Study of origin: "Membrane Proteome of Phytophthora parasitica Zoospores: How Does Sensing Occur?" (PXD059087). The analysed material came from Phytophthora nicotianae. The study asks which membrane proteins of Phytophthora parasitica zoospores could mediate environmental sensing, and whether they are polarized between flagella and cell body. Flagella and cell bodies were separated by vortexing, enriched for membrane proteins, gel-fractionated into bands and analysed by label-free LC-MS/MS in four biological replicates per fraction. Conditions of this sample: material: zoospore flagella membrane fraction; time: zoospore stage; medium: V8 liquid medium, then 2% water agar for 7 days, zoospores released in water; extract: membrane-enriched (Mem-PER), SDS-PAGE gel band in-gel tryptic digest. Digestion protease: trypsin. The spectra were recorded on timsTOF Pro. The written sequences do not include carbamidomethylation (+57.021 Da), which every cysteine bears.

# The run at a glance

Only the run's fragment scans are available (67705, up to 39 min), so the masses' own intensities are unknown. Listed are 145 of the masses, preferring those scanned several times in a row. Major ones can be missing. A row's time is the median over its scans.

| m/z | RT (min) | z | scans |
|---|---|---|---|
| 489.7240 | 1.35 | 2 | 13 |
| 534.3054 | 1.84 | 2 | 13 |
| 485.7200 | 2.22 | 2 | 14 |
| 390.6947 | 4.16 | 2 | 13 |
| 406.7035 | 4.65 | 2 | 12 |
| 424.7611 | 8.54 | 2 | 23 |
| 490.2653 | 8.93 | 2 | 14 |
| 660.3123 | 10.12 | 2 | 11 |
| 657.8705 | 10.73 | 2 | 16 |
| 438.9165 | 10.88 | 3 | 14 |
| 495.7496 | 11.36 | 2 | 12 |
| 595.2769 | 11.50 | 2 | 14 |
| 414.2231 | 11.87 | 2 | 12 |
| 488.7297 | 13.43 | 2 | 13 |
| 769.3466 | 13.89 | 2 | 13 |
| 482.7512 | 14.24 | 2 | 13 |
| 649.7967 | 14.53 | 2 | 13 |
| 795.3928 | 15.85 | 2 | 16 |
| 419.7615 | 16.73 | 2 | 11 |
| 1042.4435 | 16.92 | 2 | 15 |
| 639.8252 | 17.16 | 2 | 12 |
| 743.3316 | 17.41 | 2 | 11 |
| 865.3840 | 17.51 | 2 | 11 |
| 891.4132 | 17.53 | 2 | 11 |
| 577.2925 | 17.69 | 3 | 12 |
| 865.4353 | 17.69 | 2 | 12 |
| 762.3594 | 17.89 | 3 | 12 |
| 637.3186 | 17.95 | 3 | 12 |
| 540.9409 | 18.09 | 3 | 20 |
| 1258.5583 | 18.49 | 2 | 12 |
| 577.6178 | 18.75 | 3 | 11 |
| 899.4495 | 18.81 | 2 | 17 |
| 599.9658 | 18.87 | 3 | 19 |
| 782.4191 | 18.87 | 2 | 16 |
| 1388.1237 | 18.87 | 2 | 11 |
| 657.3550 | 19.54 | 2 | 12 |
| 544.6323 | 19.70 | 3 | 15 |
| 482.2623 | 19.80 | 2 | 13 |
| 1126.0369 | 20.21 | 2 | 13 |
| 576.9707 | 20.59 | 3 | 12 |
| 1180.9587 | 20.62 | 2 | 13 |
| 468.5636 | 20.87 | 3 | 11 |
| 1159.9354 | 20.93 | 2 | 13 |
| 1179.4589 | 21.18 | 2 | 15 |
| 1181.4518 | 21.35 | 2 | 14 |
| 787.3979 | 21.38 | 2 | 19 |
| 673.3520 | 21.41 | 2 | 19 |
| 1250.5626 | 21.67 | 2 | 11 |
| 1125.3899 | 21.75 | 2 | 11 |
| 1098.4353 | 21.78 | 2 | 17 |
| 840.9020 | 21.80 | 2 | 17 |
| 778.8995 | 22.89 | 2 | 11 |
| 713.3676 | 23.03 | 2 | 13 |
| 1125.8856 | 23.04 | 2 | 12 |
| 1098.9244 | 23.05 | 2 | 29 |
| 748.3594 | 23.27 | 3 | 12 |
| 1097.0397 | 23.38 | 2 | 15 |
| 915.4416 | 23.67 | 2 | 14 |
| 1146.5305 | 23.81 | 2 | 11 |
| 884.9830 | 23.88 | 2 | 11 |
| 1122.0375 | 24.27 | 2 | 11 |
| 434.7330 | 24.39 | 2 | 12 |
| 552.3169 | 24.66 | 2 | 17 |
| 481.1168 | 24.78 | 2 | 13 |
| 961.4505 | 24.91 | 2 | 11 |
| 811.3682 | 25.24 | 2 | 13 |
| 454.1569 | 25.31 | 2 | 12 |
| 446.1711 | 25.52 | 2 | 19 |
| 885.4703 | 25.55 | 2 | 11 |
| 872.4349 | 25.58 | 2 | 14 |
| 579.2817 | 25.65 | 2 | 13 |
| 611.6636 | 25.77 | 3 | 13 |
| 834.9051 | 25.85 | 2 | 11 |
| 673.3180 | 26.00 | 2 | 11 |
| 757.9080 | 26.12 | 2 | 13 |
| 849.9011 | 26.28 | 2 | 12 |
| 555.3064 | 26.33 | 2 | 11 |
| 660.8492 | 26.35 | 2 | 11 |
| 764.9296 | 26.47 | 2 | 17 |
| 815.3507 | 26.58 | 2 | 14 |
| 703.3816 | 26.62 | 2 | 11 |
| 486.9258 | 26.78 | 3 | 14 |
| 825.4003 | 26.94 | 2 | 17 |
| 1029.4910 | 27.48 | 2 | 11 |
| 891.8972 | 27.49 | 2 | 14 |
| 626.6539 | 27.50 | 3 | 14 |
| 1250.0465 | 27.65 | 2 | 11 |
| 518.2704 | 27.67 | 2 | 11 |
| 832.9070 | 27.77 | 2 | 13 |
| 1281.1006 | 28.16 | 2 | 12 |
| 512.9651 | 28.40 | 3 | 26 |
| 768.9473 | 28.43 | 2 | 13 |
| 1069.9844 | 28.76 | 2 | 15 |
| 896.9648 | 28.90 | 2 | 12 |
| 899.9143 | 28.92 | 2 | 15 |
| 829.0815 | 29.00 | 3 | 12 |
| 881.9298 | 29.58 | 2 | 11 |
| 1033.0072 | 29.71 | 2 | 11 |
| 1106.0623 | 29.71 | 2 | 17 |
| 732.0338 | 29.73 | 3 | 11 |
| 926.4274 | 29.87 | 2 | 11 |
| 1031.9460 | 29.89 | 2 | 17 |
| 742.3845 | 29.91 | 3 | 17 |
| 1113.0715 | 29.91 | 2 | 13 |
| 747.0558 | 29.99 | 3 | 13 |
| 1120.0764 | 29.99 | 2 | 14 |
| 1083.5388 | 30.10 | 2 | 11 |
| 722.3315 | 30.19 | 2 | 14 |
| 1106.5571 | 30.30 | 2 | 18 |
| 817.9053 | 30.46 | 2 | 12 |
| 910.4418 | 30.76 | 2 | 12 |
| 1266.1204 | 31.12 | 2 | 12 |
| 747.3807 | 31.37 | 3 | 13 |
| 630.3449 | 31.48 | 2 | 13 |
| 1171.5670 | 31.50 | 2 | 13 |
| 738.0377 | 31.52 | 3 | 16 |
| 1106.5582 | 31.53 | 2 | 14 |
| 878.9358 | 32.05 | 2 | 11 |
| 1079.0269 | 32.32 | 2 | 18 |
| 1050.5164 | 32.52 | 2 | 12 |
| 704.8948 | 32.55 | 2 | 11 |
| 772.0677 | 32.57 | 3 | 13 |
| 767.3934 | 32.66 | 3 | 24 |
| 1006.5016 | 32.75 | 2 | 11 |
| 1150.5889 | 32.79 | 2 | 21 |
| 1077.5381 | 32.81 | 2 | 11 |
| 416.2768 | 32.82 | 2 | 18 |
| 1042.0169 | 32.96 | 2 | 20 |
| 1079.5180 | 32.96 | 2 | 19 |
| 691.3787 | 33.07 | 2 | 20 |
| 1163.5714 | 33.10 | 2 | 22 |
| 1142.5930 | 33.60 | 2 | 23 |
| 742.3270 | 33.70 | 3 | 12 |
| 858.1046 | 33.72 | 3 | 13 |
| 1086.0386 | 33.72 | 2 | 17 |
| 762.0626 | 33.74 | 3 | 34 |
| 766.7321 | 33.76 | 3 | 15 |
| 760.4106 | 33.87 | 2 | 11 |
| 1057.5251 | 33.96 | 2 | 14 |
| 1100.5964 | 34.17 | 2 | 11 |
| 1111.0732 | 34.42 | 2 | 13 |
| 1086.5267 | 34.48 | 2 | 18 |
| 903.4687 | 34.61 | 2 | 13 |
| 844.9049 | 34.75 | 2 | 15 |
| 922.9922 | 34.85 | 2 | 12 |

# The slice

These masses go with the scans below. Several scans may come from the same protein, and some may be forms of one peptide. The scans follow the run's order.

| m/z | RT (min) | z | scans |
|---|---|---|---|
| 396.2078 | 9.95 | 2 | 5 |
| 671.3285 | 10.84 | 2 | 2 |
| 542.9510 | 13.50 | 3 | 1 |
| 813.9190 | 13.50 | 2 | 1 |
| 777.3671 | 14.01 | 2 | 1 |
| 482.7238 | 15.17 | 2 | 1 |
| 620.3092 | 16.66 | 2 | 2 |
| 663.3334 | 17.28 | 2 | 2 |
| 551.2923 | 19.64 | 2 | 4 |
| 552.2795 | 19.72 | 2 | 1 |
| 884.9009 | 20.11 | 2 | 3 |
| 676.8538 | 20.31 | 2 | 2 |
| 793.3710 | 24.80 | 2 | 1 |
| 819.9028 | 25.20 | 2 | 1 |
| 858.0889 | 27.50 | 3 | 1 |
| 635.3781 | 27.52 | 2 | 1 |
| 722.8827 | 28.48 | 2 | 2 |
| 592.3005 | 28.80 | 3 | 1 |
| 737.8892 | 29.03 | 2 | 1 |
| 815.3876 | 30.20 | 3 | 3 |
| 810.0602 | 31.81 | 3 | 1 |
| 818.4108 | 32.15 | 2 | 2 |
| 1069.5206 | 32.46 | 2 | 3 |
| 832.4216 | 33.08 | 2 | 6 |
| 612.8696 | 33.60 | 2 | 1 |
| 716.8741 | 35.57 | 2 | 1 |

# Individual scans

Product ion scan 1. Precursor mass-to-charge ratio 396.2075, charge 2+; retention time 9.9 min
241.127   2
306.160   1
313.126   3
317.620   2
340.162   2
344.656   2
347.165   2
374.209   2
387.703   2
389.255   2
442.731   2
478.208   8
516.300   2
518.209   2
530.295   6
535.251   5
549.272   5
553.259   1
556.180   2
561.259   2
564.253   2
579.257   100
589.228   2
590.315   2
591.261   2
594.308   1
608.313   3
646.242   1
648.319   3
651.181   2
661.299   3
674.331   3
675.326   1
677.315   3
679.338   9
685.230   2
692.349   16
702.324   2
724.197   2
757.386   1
Ion assignments: {"y3": 347.165, "y4": 478.208, "y5": 579.257, "y6": 692.349, "y6-H2O": 674.331, "y6-NH3": 675.326}
Candidate sequences:
- VITMDGR | 70%
- other | 30%
Source protein: protein-disulfide reductase (AM587_10013814, W2HBQ1), if the peptide is right

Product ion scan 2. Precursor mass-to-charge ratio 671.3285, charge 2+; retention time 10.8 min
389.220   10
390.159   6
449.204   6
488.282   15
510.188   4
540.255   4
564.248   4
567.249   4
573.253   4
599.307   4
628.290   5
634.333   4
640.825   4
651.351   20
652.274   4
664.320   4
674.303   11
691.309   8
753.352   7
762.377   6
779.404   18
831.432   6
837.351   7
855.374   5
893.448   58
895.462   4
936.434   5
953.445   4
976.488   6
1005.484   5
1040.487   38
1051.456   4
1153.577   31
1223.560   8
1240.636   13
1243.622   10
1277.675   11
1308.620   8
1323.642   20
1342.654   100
Ion assignments: {"y3": 389.220, "y4": 488.282, "y5": 651.351, "y6": 779.404, "y7": 893.448, "y8": 1040.487, "y9": 1153.577, "b4": 449.204, "b6": 691.309, "b8": 953.445, "y6-NH3": 762.377, "y8-CH4SO": 976.488, "y10-NH3": 1223.560, "b7-NH3": 837.351}
Candidate sequences:
- TSLM[+15.9949]NQYVNQK | 99%
Source protein: Rab7 family GTPase (L917_13737, W2KPB6)

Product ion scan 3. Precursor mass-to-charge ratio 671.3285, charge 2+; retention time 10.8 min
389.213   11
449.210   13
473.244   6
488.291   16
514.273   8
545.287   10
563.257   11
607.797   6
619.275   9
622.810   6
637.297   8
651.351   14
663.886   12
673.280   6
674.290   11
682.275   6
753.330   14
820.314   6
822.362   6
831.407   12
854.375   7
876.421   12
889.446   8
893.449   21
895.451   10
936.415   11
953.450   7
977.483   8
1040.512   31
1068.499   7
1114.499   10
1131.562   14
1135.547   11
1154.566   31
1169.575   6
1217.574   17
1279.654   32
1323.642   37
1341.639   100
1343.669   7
Same precursor as scan 2 and at about the same time. The peaks in common include scan 2's b4, b8, y3, y4, y5 and y7.
Ion assignments: {"y3": 389.213, "y4": 488.291, "y5": 651.351, "y7": 893.449, "b4": 449.210, "b5": 563.257, "b7": 854.375, "b8": 953.450, "y7-NH3": 876.421, "b6-NH3": 674.290, "b8-CH4SO": 889.446, "b8-NH3": 936.415}
Candidate sequences:
- TSLM[+15.9949]NQYVNQK | 99%
Source protein: Rab7 family GTPase (L917_13737, W2KPB6)

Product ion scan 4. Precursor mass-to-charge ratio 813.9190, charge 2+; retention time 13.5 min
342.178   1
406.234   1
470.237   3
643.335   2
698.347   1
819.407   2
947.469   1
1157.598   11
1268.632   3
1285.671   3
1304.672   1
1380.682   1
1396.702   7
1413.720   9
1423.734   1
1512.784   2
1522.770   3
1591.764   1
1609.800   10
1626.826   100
Ion assignments: {"y4": 406.234, "y7": 819.407, "y8": 947.469, "y10": 1157.598, "y11": 1285.671, "y11 2+": 643.335, "y12": 1413.720, "y13": 1512.784, "b3": 342.178, "b4": 470.237, "y11-NH3": 1268.632, "y12-NH3": 1396.702, "y12-H2O 2+": 698.347, "b11-H2O": 1304.672, "prec": 1626.826}
Candidate sequences:
- NVQQPIQHFETSAK | 99%
Source protein: Rab7 family GTPase (L917_13737, W2KPB6)

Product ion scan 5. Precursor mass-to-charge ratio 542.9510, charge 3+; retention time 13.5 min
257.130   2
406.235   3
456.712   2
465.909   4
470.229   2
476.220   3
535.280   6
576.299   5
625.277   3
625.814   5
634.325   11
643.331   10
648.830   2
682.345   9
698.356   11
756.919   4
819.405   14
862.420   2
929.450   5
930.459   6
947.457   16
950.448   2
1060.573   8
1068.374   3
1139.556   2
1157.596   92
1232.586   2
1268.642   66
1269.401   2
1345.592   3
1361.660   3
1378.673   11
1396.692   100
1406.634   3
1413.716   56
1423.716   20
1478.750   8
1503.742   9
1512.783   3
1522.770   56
The same neutral mass as scan 4, in a different charge state and at about the same time. Recurring here: scan 4's b4, y4, y7, y8, y10, y11 2+, y12 and y13.
Ion assignments: {"y4": 406.235, "y5": 535.280, "y6": 682.345, "y7": 819.405, "y8": 947.457, "y10": 1157.596, "y11 2+": 643.331, "y12": 1413.716, "y13": 1512.783, "b4": 470.229, "y8-H2O": 929.450, "y11-NH3": 1268.642, "y11-H2O 2+": 634.325, "y12-NH3": 1396.692, "y12-H2O 2+": 698.356}
Candidate sequences:
- NVQQPIQHFETSAK | 99%
Source protein: Rab7 family GTPase (L917_13737, W2KPB6)

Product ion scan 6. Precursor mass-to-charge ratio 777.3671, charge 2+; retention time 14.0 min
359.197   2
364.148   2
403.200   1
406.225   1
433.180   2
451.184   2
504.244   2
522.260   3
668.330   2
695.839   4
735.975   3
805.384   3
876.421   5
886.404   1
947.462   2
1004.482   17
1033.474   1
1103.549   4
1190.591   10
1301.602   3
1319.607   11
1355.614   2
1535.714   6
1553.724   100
Ion assignments: {"y4": 406.225, "y6": 668.330, "y7": 805.384, "y7 2+": 403.200, "y8": 876.421, "y9": 947.462, "y10": 1004.482, "y11": 1103.549, "y12": 1190.591, "y13": 1319.607, "y14 2+": 695.839, "b3": 364.148, "b4": 451.184, "b9": 886.404, "b10": 1033.474, "y13-H2O": 1301.602, "b4-H2O": 433.180, "prec": 1553.724}
Candidate sequences:
- YAESVGAAHFDTSAK | 99%
Source protein: Ras-related protein Rab-21 (AM588_10009689, A0A0W8DPK7)

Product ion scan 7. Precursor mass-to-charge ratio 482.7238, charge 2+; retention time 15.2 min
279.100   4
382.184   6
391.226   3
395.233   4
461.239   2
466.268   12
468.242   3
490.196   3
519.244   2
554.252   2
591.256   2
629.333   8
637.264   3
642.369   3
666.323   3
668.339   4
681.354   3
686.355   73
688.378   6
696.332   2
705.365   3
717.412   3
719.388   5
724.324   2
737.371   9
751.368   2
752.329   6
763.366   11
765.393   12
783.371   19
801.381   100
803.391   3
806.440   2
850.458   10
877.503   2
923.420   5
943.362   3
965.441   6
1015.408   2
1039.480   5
Ion assignments: {"y3": 395.233, "y4": 466.268, "y5": 629.333, "y6": 686.355, "y7": 801.381, "b2": 279.100, "y6-H2O": 668.339, "y7-H2O": 783.371}
Candidate sequences:
- YDGYATFK | 99%
Source protein: Uncharacterized protein (AM587_10005903, A0A0W8CC77)

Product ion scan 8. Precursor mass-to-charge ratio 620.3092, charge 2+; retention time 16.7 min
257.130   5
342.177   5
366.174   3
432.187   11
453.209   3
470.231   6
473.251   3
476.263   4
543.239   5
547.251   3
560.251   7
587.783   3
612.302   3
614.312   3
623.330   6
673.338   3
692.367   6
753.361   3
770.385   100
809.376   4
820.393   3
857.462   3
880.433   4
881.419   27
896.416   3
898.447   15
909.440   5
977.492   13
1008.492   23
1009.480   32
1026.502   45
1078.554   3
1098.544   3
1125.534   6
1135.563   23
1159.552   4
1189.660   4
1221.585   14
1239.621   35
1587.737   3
Compared with scan 4, this peptide measures about 387.22 Da lighter. The peaks in common include scan 4's b3 and b4. Moved by the same mass: scan 4's y7 to 432.187 (y3 here), y8 to 560.251 (y4 here), y10 to 770.385 (y6 here), y11 to 898.447 (y7 here), y12 to 1026.502 (y8 here).
Ion assignments: {"y3": 432.187, "y4": 560.251, "y5": 673.338, "y6": 770.385, "y7": 898.447, "y8": 1026.502, "b3": 342.177, "b4": 470.231, "b8 2+": 473.251, "y6-NH3": 753.361, "y7-H2O": 880.433, "y7-NH3": 881.419, "y8-H2O": 1008.492, "y8-NH3": 1009.480, "b4-NH3": 453.209, "prec": 1239.621, "PIQH internal": 476.263, "PIQHF internal": 623.330}
Candidate sequences:
- NVQQPIQHFE | 99%
Source protein: Rab7 family GTPase (L917_13737, W2KPB6)

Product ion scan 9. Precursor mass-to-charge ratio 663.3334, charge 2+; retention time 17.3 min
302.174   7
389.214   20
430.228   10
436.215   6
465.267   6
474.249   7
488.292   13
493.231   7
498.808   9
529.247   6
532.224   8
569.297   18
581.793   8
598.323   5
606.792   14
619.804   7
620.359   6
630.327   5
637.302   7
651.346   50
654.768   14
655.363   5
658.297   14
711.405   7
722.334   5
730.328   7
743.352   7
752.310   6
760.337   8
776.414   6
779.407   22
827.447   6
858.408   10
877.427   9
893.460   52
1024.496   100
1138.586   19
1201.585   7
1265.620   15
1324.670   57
Relative to scan 2, the neutral mass is about 15.99 Da lighter. Shared peaks include scan 2's y3, y4, y5, y6 and y7. Shifted by that mass: that scan's y8 to 1024.496.
Ion assignments: {"y3": 389.214, "y4": 488.292, "y5": 651.346, "y6": 779.407, "y7": 893.460, "y8": 1024.496, "y9 2+": 569.297, "b3": 302.174, "b5-H2O": 529.247, "b6-NH3": 658.297}
Candidate sequences:
- TSLMNQYVNQK | 99%
Source protein: Rab7 family GTPase (L917_13737, W2KPB6)

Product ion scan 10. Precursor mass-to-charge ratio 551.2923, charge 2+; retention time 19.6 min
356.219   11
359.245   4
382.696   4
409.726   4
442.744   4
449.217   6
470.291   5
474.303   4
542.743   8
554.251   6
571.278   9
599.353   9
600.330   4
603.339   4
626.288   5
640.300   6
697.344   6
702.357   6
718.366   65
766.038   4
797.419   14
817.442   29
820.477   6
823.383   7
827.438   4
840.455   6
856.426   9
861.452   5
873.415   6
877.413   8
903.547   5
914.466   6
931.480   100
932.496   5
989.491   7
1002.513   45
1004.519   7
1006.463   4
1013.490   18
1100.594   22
Ion assignments: {"y4": 474.303, "y5": 603.339, "y6": 718.366, "y7": 817.442, "y8": 931.480, "y9": 1002.513, "b8": 840.455, "y8-NH3": 914.466}
Candidate sequences:
- VANVDELVDK | 99%
Source protein: Electron transfer flavoprotein alpha/beta-subunit N-terminal domain-containing protein (L914_00559, W2P937)

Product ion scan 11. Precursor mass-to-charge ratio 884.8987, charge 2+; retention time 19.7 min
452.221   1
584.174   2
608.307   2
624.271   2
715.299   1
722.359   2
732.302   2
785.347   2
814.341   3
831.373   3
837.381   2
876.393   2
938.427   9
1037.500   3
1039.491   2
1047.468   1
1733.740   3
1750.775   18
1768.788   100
Ion assignments: {"y4": 452.221, "y6": 608.307, "y7": 722.359, "y8": 837.381, "y9": 938.427, "y10": 1037.500, "y15 2+": 785.347, "b7": 732.302, "b8": 831.373, "b8-NH3": 814.341, "prec-NH3 2+": 876.393, "prec": 1768.788}
Candidate sequences:
- QADGSCLVTDNGVSSMK | 90%
Source protein: Ig-like domain-containing protein (L914_20697, W2M611)

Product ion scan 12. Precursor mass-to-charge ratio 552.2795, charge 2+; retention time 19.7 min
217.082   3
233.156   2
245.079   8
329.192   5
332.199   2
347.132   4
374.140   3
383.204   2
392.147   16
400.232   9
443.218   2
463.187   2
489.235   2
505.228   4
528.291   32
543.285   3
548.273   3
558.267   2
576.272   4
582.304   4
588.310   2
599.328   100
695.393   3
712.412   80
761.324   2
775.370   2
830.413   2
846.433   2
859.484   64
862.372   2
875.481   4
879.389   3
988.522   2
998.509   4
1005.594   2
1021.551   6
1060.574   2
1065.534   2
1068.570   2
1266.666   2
Ion assignments: {"y3": 329.192, "y4": 400.232, "y5": 528.291, "y6": 599.328, "y7": 712.412, "y8": 859.484, "y9": 988.522, "b2": 245.079, "b3": 392.147, "b4": 505.228, "b5": 576.272, "b7": 775.370, "y4-NH3": 383.204, "y6-NH3": 582.304, "y7-NH3": 695.393, "b3-H2O": 374.140, "a2": 217.082, "a5": 548.273, "FLA internal": 332.199}
Candidate sequences:
- DEFLAQAGPR | 99%
Source protein: Rab7 family GTPase (L917_13737, W2KPB6)

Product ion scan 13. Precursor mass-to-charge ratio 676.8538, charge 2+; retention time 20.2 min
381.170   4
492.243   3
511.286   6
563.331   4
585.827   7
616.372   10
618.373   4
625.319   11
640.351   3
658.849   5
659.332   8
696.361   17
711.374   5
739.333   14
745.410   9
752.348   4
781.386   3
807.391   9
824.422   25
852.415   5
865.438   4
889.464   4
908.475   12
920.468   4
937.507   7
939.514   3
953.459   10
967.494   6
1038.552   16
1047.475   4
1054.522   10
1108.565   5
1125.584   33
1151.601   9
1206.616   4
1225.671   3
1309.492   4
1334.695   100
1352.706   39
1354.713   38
Ion assignments: {"y5": 625.319, "y6": 696.361, "y7": 824.422, "y8": 937.507, "y9": 1038.552, "y10": 1125.584, "b11": 1206.616, "y7-NH3": 807.391, "y8-NH3": 920.468, "y10-NH3": 1108.565, "b5-H2O": 511.286, "b7-NH3": 711.374, "prec": 1352.706}
Candidate sequences:
- QVSTLQASYLDK | 99%
Source protein: Ras-related protein Rab-21 (AM588_10009689, A0A0W8DPK7)

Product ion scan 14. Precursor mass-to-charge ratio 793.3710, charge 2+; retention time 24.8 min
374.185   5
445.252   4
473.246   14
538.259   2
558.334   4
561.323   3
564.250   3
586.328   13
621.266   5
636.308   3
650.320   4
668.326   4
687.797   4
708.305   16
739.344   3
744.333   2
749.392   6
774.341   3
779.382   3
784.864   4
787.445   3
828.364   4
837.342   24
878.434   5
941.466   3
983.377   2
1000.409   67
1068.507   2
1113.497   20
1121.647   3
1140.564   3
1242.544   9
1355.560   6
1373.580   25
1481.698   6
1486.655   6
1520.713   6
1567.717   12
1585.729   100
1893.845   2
Ion assignments: {"y4": 564.250, "y5": 621.266, "y6": 708.305, "y7": 837.342, "y8": 1000.409, "y9": 1113.497, "y10": 1242.544, "y11": 1373.580, "y12": 1486.655, "b4": 473.246, "b5": 586.328, "b6": 749.392, "b7": 878.434, "y8-NH3": 983.377, "y11-H2O": 1355.560, "a4": 445.252, "a5": 558.334, "prec-NH3 2+": 784.864, "prec": 1585.729}
Candidate sequences:
- VLMEIYESGQECK | 99%
Source protein: Ig-like domain-containing protein (L914_20697, W2M611)

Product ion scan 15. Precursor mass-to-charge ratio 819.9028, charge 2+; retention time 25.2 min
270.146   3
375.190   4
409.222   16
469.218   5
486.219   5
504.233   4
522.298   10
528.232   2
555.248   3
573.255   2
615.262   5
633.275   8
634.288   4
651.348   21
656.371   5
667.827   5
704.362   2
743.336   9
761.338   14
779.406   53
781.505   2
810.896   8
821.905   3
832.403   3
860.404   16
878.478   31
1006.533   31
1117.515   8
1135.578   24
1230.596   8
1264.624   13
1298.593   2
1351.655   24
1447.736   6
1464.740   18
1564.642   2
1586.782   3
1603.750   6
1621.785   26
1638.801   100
Ion assignments: {"y3": 409.222, "y5": 651.348, "y6": 779.406, "y7": 878.478, "y8": 1006.533, "y9": 1135.578, "y10": 1264.624, "y11": 1351.655, "y12": 1464.740, "b4": 375.190, "b5": 504.233, "b6": 633.275, "b7": 761.338, "b8": 860.404, "b10": 1117.515, "b11": 1230.596, "b3-H2O": 270.146, "b5-H2O": 486.219, "b6-H2O": 615.262, "a8": 832.403, "prec-H2O 2+": 810.896, "prec": 1638.801}
Candidate sequences:
- SSLSEEQVQELYAR | 99%
Source protein: Dihydrolipoyllysine-residue succinyltransferase (AM587_10008709, A0A0W8C1R8)

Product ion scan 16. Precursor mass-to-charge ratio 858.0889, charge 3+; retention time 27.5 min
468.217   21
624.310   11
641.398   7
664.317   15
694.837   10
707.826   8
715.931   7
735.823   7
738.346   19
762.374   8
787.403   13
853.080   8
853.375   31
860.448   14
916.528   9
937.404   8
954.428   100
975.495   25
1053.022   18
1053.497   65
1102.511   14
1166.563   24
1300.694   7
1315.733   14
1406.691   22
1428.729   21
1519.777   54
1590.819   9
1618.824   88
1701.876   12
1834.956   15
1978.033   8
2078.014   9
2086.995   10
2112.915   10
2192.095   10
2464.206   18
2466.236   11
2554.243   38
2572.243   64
Ion assignments: {"y4": 468.217, "y6": 624.310, "y7": 738.346, "y8": 853.375, "y9": 954.428, "y10": 1053.497, "y11": 1166.563, "y14 2+": 735.823, "b7": 641.398, "b9": 916.528, "b14": 1406.691, "b15": 1519.777, "b16": 1618.824, "b17 2+": 860.448, "b21 2+": 1053.022, "b22": 2192.095, "y9-NH3": 937.404, "y21-H2O": 2112.915, "b14-H2O 2+": 694.837, "b17-H2O": 1701.876, "b21-H2O": 2086.995, "prec": 2572.243}
Candidate sequences:
- KLLSGAAFQADGSCLVTDNGVSSM[+15.9949]K | 90%
Source protein: Ig-like domain-containing protein (L914_20697, W2M611)

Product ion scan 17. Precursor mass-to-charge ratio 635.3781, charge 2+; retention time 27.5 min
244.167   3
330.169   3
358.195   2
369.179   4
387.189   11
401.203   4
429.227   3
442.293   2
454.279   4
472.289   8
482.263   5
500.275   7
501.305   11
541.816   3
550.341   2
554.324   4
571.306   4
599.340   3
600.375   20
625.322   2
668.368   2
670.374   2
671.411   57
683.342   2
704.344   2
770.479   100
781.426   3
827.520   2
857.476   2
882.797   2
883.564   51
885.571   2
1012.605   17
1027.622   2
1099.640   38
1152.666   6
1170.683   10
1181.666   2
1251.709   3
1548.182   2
Ion assignments: {"y2": 244.167, "y5": 501.305, "y6": 600.375, "y7": 671.411, "y8": 770.479, "y9": 883.564, "y10": 1012.605, "y11": 1099.640, "y12": 1170.683, "b4": 387.189, "b5": 500.275, "b6": 599.340, "b7": 670.374, "y11-NH3 2+": 541.816, "y12-H2O": 1152.666, "b4-H2O": 369.179, "b5-H2O": 482.263, "SEI internal": 330.169, "ASEI internal": 401.203}
Candidate sequences:
- VASEIVAVSIGPK | 99%
Source protein: Electron transfer flavoprotein alpha/beta-subunit N-terminal domain-containing protein (L914_00559, W2P937)

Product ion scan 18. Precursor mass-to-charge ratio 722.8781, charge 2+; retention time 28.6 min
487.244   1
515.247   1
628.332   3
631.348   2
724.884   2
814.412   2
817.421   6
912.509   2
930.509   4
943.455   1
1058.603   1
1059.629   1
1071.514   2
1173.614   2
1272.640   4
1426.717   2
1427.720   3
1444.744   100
Ion assignments: {"y5": 631.348, "y6": 817.421, "y7": 930.509, "y8": 1058.603, "b5": 515.247, "b6": 628.332, "b7": 814.412, "b8": 943.455, "b9": 1071.514, "prec": 1444.744}
Candidate sequences:
- GDVDKLWEQLNK | 99%
Source protein: protein-disulfide reductase (AM587_10013814, W2HBQ1)

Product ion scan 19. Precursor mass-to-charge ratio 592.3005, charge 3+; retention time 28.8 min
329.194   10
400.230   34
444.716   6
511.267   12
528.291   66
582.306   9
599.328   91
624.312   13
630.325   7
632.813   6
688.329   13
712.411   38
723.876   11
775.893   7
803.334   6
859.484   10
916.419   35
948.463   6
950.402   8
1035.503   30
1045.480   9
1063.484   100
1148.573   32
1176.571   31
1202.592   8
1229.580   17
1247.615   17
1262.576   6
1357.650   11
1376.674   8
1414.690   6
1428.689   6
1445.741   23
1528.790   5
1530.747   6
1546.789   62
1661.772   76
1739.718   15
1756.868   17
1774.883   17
Against scan 12, this peptide measures about 671.34 Da heavier. Shared peaks include scan 12's y3, y4, y5, y6, y7 and y8. Moved by the same mass: scan 12's b2 to 916.419 (b7 here), b3 to 1063.484 (b8 here), b4 to 1176.571 (b9 here), b5 to 1247.615 (b10 here).
Ion assignments: {"y3": 329.194, "y4": 400.230, "y5": 528.291, "y6": 599.328, "y7": 712.411, "y8": 859.484, "y11 2+": 630.325, "y12": 1445.741, "y13": 1546.789, "y14": 1661.772, "b7": 916.419, "b8": 1063.484, "b9": 1176.571, "b10": 1247.615, "b10 2+": 624.312, "b11 2+": 688.329, "y5-NH3": 511.267, "y6-NH3": 582.306, "y13-H2O": 1528.790, "b8-H2O": 1045.480, "b10-H2O": 1229.580, "b11-H2O": 1357.650, "b12-H2O": 1428.689, "a9": 1148.573, "prec": 1774.883}
Candidate sequences:
- LDTWRDEFLAQAGPR | 99%
Source protein: Rab7 family GTPase (L917_13737, W2KPB6)

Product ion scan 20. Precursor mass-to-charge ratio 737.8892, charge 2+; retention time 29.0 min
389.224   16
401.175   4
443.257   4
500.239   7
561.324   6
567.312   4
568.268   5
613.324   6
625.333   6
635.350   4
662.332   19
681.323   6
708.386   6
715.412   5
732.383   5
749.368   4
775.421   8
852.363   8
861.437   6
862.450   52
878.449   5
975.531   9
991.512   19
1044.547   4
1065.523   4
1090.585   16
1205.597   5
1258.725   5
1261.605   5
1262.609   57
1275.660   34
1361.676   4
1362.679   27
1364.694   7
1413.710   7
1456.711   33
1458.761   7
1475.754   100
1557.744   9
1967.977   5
Ion assignments: {"y6": 662.332, "y7": 775.421, "y8": 862.450, "y9": 975.531, "y11": 1205.597, "y12": 1262.609, "y13": 1361.676, "b5": 500.239, "b6": 613.324}
Candidate sequences:
- IVGDDISICIAGNK | 99%
Source protein: Ras-related protein Rab-21 (AM588_10009689, A0A0W8DPK7)

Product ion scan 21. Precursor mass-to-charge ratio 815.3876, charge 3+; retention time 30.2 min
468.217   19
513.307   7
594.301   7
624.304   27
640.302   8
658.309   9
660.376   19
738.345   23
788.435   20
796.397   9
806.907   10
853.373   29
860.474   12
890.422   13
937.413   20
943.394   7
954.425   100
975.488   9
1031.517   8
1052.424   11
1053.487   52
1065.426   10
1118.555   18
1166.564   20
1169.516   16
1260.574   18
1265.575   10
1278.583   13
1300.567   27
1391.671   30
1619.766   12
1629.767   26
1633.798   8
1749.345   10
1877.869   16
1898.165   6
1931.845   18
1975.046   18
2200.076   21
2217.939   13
Compared with scan 16, the neutral mass is about 128.10 Da lighter. Recurring here: scan 16's y4, y6, y7, y8, y9, y10 and y11. Moved by the same mass: scan 16's b7 to 513.307 (b6 here), b9 to 788.435 (b8 here), b14 to 1278.583 (b13 here), b15 to 1391.671 (b14 here).
Ion assignments: {"y4": 468.217, "y6": 624.304, "y7": 738.345, "y8": 853.373, "y9": 954.425, "y10": 1053.487, "y11": 1166.564, "y18": 1931.845, "y22": 2217.939, "b6": 513.307, "b7": 660.376, "b8": 788.435, "b11": 1031.517, "b12": 1118.555, "b13": 1278.583, "b14": 1391.671, "b19": 1877.869, "y9-CH4SO": 890.422, "b13-H2O": 1260.574}
Candidate sequences:
- LLSGAAFQADGSCLVTDNGVSSM[+15.9949]K | 99%
Source protein: Ig-like domain-containing protein (L914_20697, W2M611)

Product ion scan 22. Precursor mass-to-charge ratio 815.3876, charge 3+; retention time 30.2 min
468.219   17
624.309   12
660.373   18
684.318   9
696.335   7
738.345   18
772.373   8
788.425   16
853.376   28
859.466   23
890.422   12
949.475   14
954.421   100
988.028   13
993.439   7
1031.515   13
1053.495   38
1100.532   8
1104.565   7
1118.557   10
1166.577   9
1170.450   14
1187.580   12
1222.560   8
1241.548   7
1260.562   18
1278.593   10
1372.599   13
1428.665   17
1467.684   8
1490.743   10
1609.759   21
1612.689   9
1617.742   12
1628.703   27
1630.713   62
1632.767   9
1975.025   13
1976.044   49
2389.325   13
Same precursor as scan 21 and at about the same time. Shared peaks include scan 21's b13, y4, y6, y7, y8, y9, y10 and y11.
Ion assignments: {"y4": 468.219, "y6": 624.309, "y7": 738.345, "y8": 853.376, "y9": 954.421, "y10": 1053.495, "y11": 1166.577, "b7": 660.373, "b8": 788.425, "b9": 859.466, "b11": 1031.515, "b12": 1118.557, "b13": 1278.593, "b15": 1490.743, "y9-CH4SO": 890.422, "y19-NH3 2+": 993.439, "b12-H2O": 1100.532, "b13-H2O": 1260.562}
Candidate sequences:
- LLSGAAFQADGSCLVTDNGVSSM[+15.9949]K | 99%
Source protein: Ig-like domain-containing protein (L914_20697, W2M611)

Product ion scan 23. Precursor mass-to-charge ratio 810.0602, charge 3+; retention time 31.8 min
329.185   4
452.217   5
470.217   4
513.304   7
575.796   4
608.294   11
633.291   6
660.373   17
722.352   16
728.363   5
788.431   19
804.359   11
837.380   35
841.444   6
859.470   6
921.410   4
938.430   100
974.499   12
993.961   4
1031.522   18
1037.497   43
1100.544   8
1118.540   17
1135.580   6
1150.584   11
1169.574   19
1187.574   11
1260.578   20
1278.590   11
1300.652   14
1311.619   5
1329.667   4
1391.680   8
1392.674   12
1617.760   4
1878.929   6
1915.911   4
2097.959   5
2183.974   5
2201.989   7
Against scan 21, the neutral mass is about 15.98 Da lighter. Shared peaks include that scan's b6, b7, b8, b11, b12, b13 and b14. Shifted by that mass: that scan's y7 to 722.352, y8 to 837.380, y9 to 938.430, y10 to 1037.497, y11 to 1150.584.
Ion assignments: {"y4": 452.217, "y7": 722.352, "y8": 837.380, "y9": 938.430, "y10": 1037.497, "y11": 1150.584, "y11 2+": 575.796, "y19 2+": 993.961, "y22": 2201.989, "b6": 513.304, "b7": 660.373, "b8": 788.431, "b9": 859.470, "b10": 974.499, "b11": 1031.522, "b12": 1118.540, "b13": 1278.590, "b14": 1391.680, "y9-NH3": 921.410, "y22-H2O": 2183.974, "b12-H2O": 1100.544, "b13-H2O": 1260.578, "LSGA internal": 329.185, "b14 iso1": 1392.674}
Candidate sequences:
- LLSGAAFQADGSCLVTDNGVSSMK | 99%
Source protein: Ig-like domain-containing protein (L914_20697, W2M611)

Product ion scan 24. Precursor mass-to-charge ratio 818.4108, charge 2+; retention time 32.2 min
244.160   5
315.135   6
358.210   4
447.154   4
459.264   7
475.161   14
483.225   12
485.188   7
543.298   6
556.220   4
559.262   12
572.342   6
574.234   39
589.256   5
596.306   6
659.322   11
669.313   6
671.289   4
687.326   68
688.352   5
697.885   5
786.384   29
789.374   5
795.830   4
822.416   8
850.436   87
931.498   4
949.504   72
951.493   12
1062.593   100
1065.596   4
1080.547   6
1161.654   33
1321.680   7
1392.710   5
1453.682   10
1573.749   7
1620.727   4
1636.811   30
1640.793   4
Ion assignments: {"y3": 358.210, "y4": 459.264, "y5": 572.342, "y7": 850.436, "y8": 949.504, "y9": 1062.593, "y10": 1161.654, "y11": 1321.680, "y12": 1392.710, "b4": 315.135, "b5": 475.161, "b6": 574.234, "b7": 687.326, "b8": 786.384, "y8-H2O": 931.498, "y12-NH3 2+": 688.352, "b6-H2O": 556.220, "b7-H2O": 669.313, "a7": 659.322}
Candidate sequences:
- GADACVLVYDITNPK | 99%
Source protein: Rab7 family GTPase (L917_13737, W2KPB6)

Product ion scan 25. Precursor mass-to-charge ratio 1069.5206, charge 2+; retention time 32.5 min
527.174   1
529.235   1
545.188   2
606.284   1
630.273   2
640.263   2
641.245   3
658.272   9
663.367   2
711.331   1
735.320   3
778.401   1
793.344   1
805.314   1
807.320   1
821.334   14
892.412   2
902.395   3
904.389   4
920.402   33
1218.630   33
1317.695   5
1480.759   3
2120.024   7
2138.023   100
Ion assignments: {"y7": 663.367, "y8": 778.401, "y12": 1218.630, "y13": 1317.695, "y14": 1480.759, "b5": 545.188, "b6": 658.272, "b7": 821.334, "b8": 920.402, "b5-H2O": 527.174, "b6-H2O": 640.263, "b6-NH3": 641.245, "b8-H2O": 902.395, "a6": 630.273, "a7": 793.344, "a8": 892.412, "prec": 2138.023}
Candidate sequences:
- GQEDDIYVPETIDLSGTASK | 90%
Source protein: Rab7 family GTPase (L917_13737, W2KPB6)

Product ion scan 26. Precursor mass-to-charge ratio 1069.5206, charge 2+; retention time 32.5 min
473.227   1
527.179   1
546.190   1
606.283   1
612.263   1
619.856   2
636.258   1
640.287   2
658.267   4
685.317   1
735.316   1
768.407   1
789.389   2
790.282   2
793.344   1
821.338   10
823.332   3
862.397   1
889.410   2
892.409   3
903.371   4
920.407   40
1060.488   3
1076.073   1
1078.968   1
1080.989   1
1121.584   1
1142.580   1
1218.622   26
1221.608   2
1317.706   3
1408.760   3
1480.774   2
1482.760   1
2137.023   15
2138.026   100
The same precursor as scan 25 and at about the same time. Shared peaks include scan 25's b6, b7, b8, y12, y13 and y14.
Ion assignments: {"y11": 1121.584, "y12": 1218.622, "y13": 1317.706, "y14": 1480.774, "b6": 658.267, "b7": 821.338, "b8": 920.407, "b5-H2O": 527.179, "b8-NH3": 903.371, "a7": 793.344, "a8": 892.409, "prec-H2O 2+": 1060.488, "prec": 2138.026}
Candidate sequences:
- GQEDDIYVPETIDLSGTASK | 60%
- other | 40%
Source protein: Rab7 family GTPase (L917_13737, W2KPB6), if the peptide is right

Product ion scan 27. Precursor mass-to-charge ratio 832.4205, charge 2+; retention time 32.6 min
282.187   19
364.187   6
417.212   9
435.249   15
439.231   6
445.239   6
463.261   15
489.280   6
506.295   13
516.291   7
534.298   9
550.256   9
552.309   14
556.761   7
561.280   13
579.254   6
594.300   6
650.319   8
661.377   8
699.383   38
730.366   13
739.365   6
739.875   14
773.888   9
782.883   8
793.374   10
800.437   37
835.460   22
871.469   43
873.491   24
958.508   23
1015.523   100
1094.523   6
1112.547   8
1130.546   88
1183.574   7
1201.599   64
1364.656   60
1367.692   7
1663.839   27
Ion assignments: {"y3": 439.231, "y4": 552.309, "y5": 699.383, "y6": 800.437, "y7": 871.469, "y8": 958.508, "y9": 1015.523, "y10": 1130.546, "y11": 1201.599, "y12": 1364.656, "y13 2+": 739.365, "y14 2+": 782.883, "b4": 463.261, "b5": 534.298, "b8": 793.374, "b11": 1112.547, "y11-H2O": 1183.574, "y13-H2O 2+": 730.366, "y14-H2O 2+": 773.888, "b4-H2O": 445.239, "b5-H2O": 516.291, "b11-H2O": 1094.523, "a5": 506.295, "prec": 1663.839, "SLY internal": 364.187}
Candidate sequences:
- VSLYADGSATFLTYR | 99%
Source protein: Ig-like domain-containing protein (L914_20697, W2M611)

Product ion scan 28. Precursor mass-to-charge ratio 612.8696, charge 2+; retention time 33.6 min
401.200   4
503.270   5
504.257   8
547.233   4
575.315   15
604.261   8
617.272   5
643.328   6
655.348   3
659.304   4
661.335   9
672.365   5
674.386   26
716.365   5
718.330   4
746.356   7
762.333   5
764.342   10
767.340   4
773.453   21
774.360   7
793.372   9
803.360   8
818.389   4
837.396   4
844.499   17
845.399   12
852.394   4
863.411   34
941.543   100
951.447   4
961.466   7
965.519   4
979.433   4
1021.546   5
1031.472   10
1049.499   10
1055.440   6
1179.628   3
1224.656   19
Ion assignments: {"y5": 575.315, "y6": 674.386, "y7": 773.453, "y9": 941.543}
Candidate sequences:
- LGLPAVVTADLR | 90%
Source protein: Electron transfer flavoprotein alpha/beta-subunit N-terminal domain-containing protein (L914_00559, W2P937)

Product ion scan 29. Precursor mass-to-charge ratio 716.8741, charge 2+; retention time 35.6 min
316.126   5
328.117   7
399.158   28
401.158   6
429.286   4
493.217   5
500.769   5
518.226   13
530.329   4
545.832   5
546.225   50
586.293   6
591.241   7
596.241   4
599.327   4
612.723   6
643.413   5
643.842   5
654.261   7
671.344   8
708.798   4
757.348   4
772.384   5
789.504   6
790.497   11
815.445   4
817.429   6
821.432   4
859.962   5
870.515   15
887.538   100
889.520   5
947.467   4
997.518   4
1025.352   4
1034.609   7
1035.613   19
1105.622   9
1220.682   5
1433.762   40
Ion assignments: {"y5": 530.329, "y6": 643.413, "y7": 790.497, "y8": 887.538, "y9": 1034.609, "y10": 1105.622, "y11": 1220.682, "b3": 328.117, "b4": 399.158, "b5": 546.225, "y8-NH3": 870.515, "a5": 518.226}
Candidate sequences:
- DPDAFPFIVLGNK | 99%
Source protein: Rab7 family GTPase (L917_13737, W2KPB6)

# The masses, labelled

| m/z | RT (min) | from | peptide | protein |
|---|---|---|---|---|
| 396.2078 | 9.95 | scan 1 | VITMDGR (uncertain) | protein-disulfide reductase (W2HBQ1), if the peptide is right |
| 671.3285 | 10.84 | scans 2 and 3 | TSLM[+15.9949]NQYVNQK | Rab7 family GTPase (W2KPB6) |
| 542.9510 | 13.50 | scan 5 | NVQQPIQHFETSAK | Rab7 family GTPase (W2KPB6) |
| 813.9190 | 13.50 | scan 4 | NVQQPIQHFETSAK | Rab7 family GTPase (W2KPB6) |
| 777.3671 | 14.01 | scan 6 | YAESVGAAHFDTSAK | Ras-related protein Rab-21 (A0A0W8DPK7) |
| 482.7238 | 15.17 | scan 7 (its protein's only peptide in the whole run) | YDGYATFK | Uncharacterized protein (A0A0W8CC77) (rests on one peptide) |
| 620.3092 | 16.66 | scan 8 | NVQQPIQHFE | Rab7 family GTPase (W2KPB6) |
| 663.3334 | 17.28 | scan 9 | TSLMNQYVNQK | Rab7 family GTPase (W2KPB6) |
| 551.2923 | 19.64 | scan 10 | VANVDELVDK | Electron transfer flavoprotein alpha/beta-subunit N-terminal domain-containing protein (W2P937) |
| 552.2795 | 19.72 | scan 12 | DEFLAQAGPR | Rab7 family GTPase (W2KPB6) |
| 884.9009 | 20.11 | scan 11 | QADGSCLVTDNGVSSMK | Ig-like domain-containing protein (W2M611) |
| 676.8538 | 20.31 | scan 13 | QVSTLQASYLDK | Ras-related protein Rab-21 (A0A0W8DPK7) |
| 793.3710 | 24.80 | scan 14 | VLMEIYESGQECK | Ig-like domain-containing protein (W2M611) |
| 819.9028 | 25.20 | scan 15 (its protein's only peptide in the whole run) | SSLSEEQVQELYAR | Dihydrolipoyllysine-residue succinyltransferase (A0A0W8C1R8) (rests on one peptide) |
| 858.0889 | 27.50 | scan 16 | KLLSGAAFQADGSCLVTDNGVSSM[+15.9949]K | Ig-like domain-containing protein (W2M611) |
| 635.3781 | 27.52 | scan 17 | VASEIVAVSIGPK | Electron transfer flavoprotein alpha/beta-subunit N-terminal domain-containing protein (W2P937) |
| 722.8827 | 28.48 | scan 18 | GDVDKLWEQLNK | protein-disulfide reductase (W2HBQ1) |
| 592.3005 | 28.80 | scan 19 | LDTWRDEFLAQAGPR | Rab7 family GTPase (W2KPB6) |
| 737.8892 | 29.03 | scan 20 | IVGDDISICIAGNK | Ras-related protein Rab-21 (A0A0W8DPK7) |
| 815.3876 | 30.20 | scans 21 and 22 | LLSGAAFQADGSCLVTDNGVSSM[+15.9949]K | Ig-like domain-containing protein (W2M611) |
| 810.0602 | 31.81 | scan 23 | LLSGAAFQADGSCLVTDNGVSSMK | Ig-like domain-containing protein (W2M611) |
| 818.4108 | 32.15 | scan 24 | GADACVLVYDITNPK | Rab7 family GTPase (W2KPB6) |
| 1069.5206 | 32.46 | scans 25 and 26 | GQEDDIYVPETIDLSGTASK | Rab7 family GTPase (W2KPB6) |
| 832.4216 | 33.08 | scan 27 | VSLYADGSATFLTYR | Ig-like domain-containing protein (W2M611) |
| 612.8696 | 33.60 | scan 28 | LGLPAVVTADLR | Electron transfer flavoprotein alpha/beta-subunit N-terminal domain-containing protein (W2P937) |
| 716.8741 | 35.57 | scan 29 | DPDAFPFIVLGNK | Rab7 family GTPase (W2KPB6) |

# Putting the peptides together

- Scans 2, 3, 4, 5, 8, 9, 12, 19, 24, 25 and 29: 8 peptides of Rab7 family GTPase (L917_13737, W2KPB6). These scans cover residues 22-32, 80-94, 99-126, 148-161 and 181-200 of its 207 residues. Scan 26 may belong here too.
- Scans 6, 13 and 20: 3 peptides of Ras-related protein Rab-21 (AM588_10009689, A0A0W8DPK7). These scans cover residues 37-48, 109-122 and 139-153 of its 385 residues.
- Scans 10, 17 and 28: 3 peptides of Electron transfer flavoprotein alpha/beta-subunit N-terminal domain-containing protein (L914_00559, W2P937). These scans cover residues 91-103, 209-220 and 273-282 of its 290 residues.
- Scans 11, 14, 16, 21, 22, 23 and 27: 5 peptides of Ig-like domain-containing protein (L914_20697, W2M611). These scans cover residues 92-144 of its 228 residues.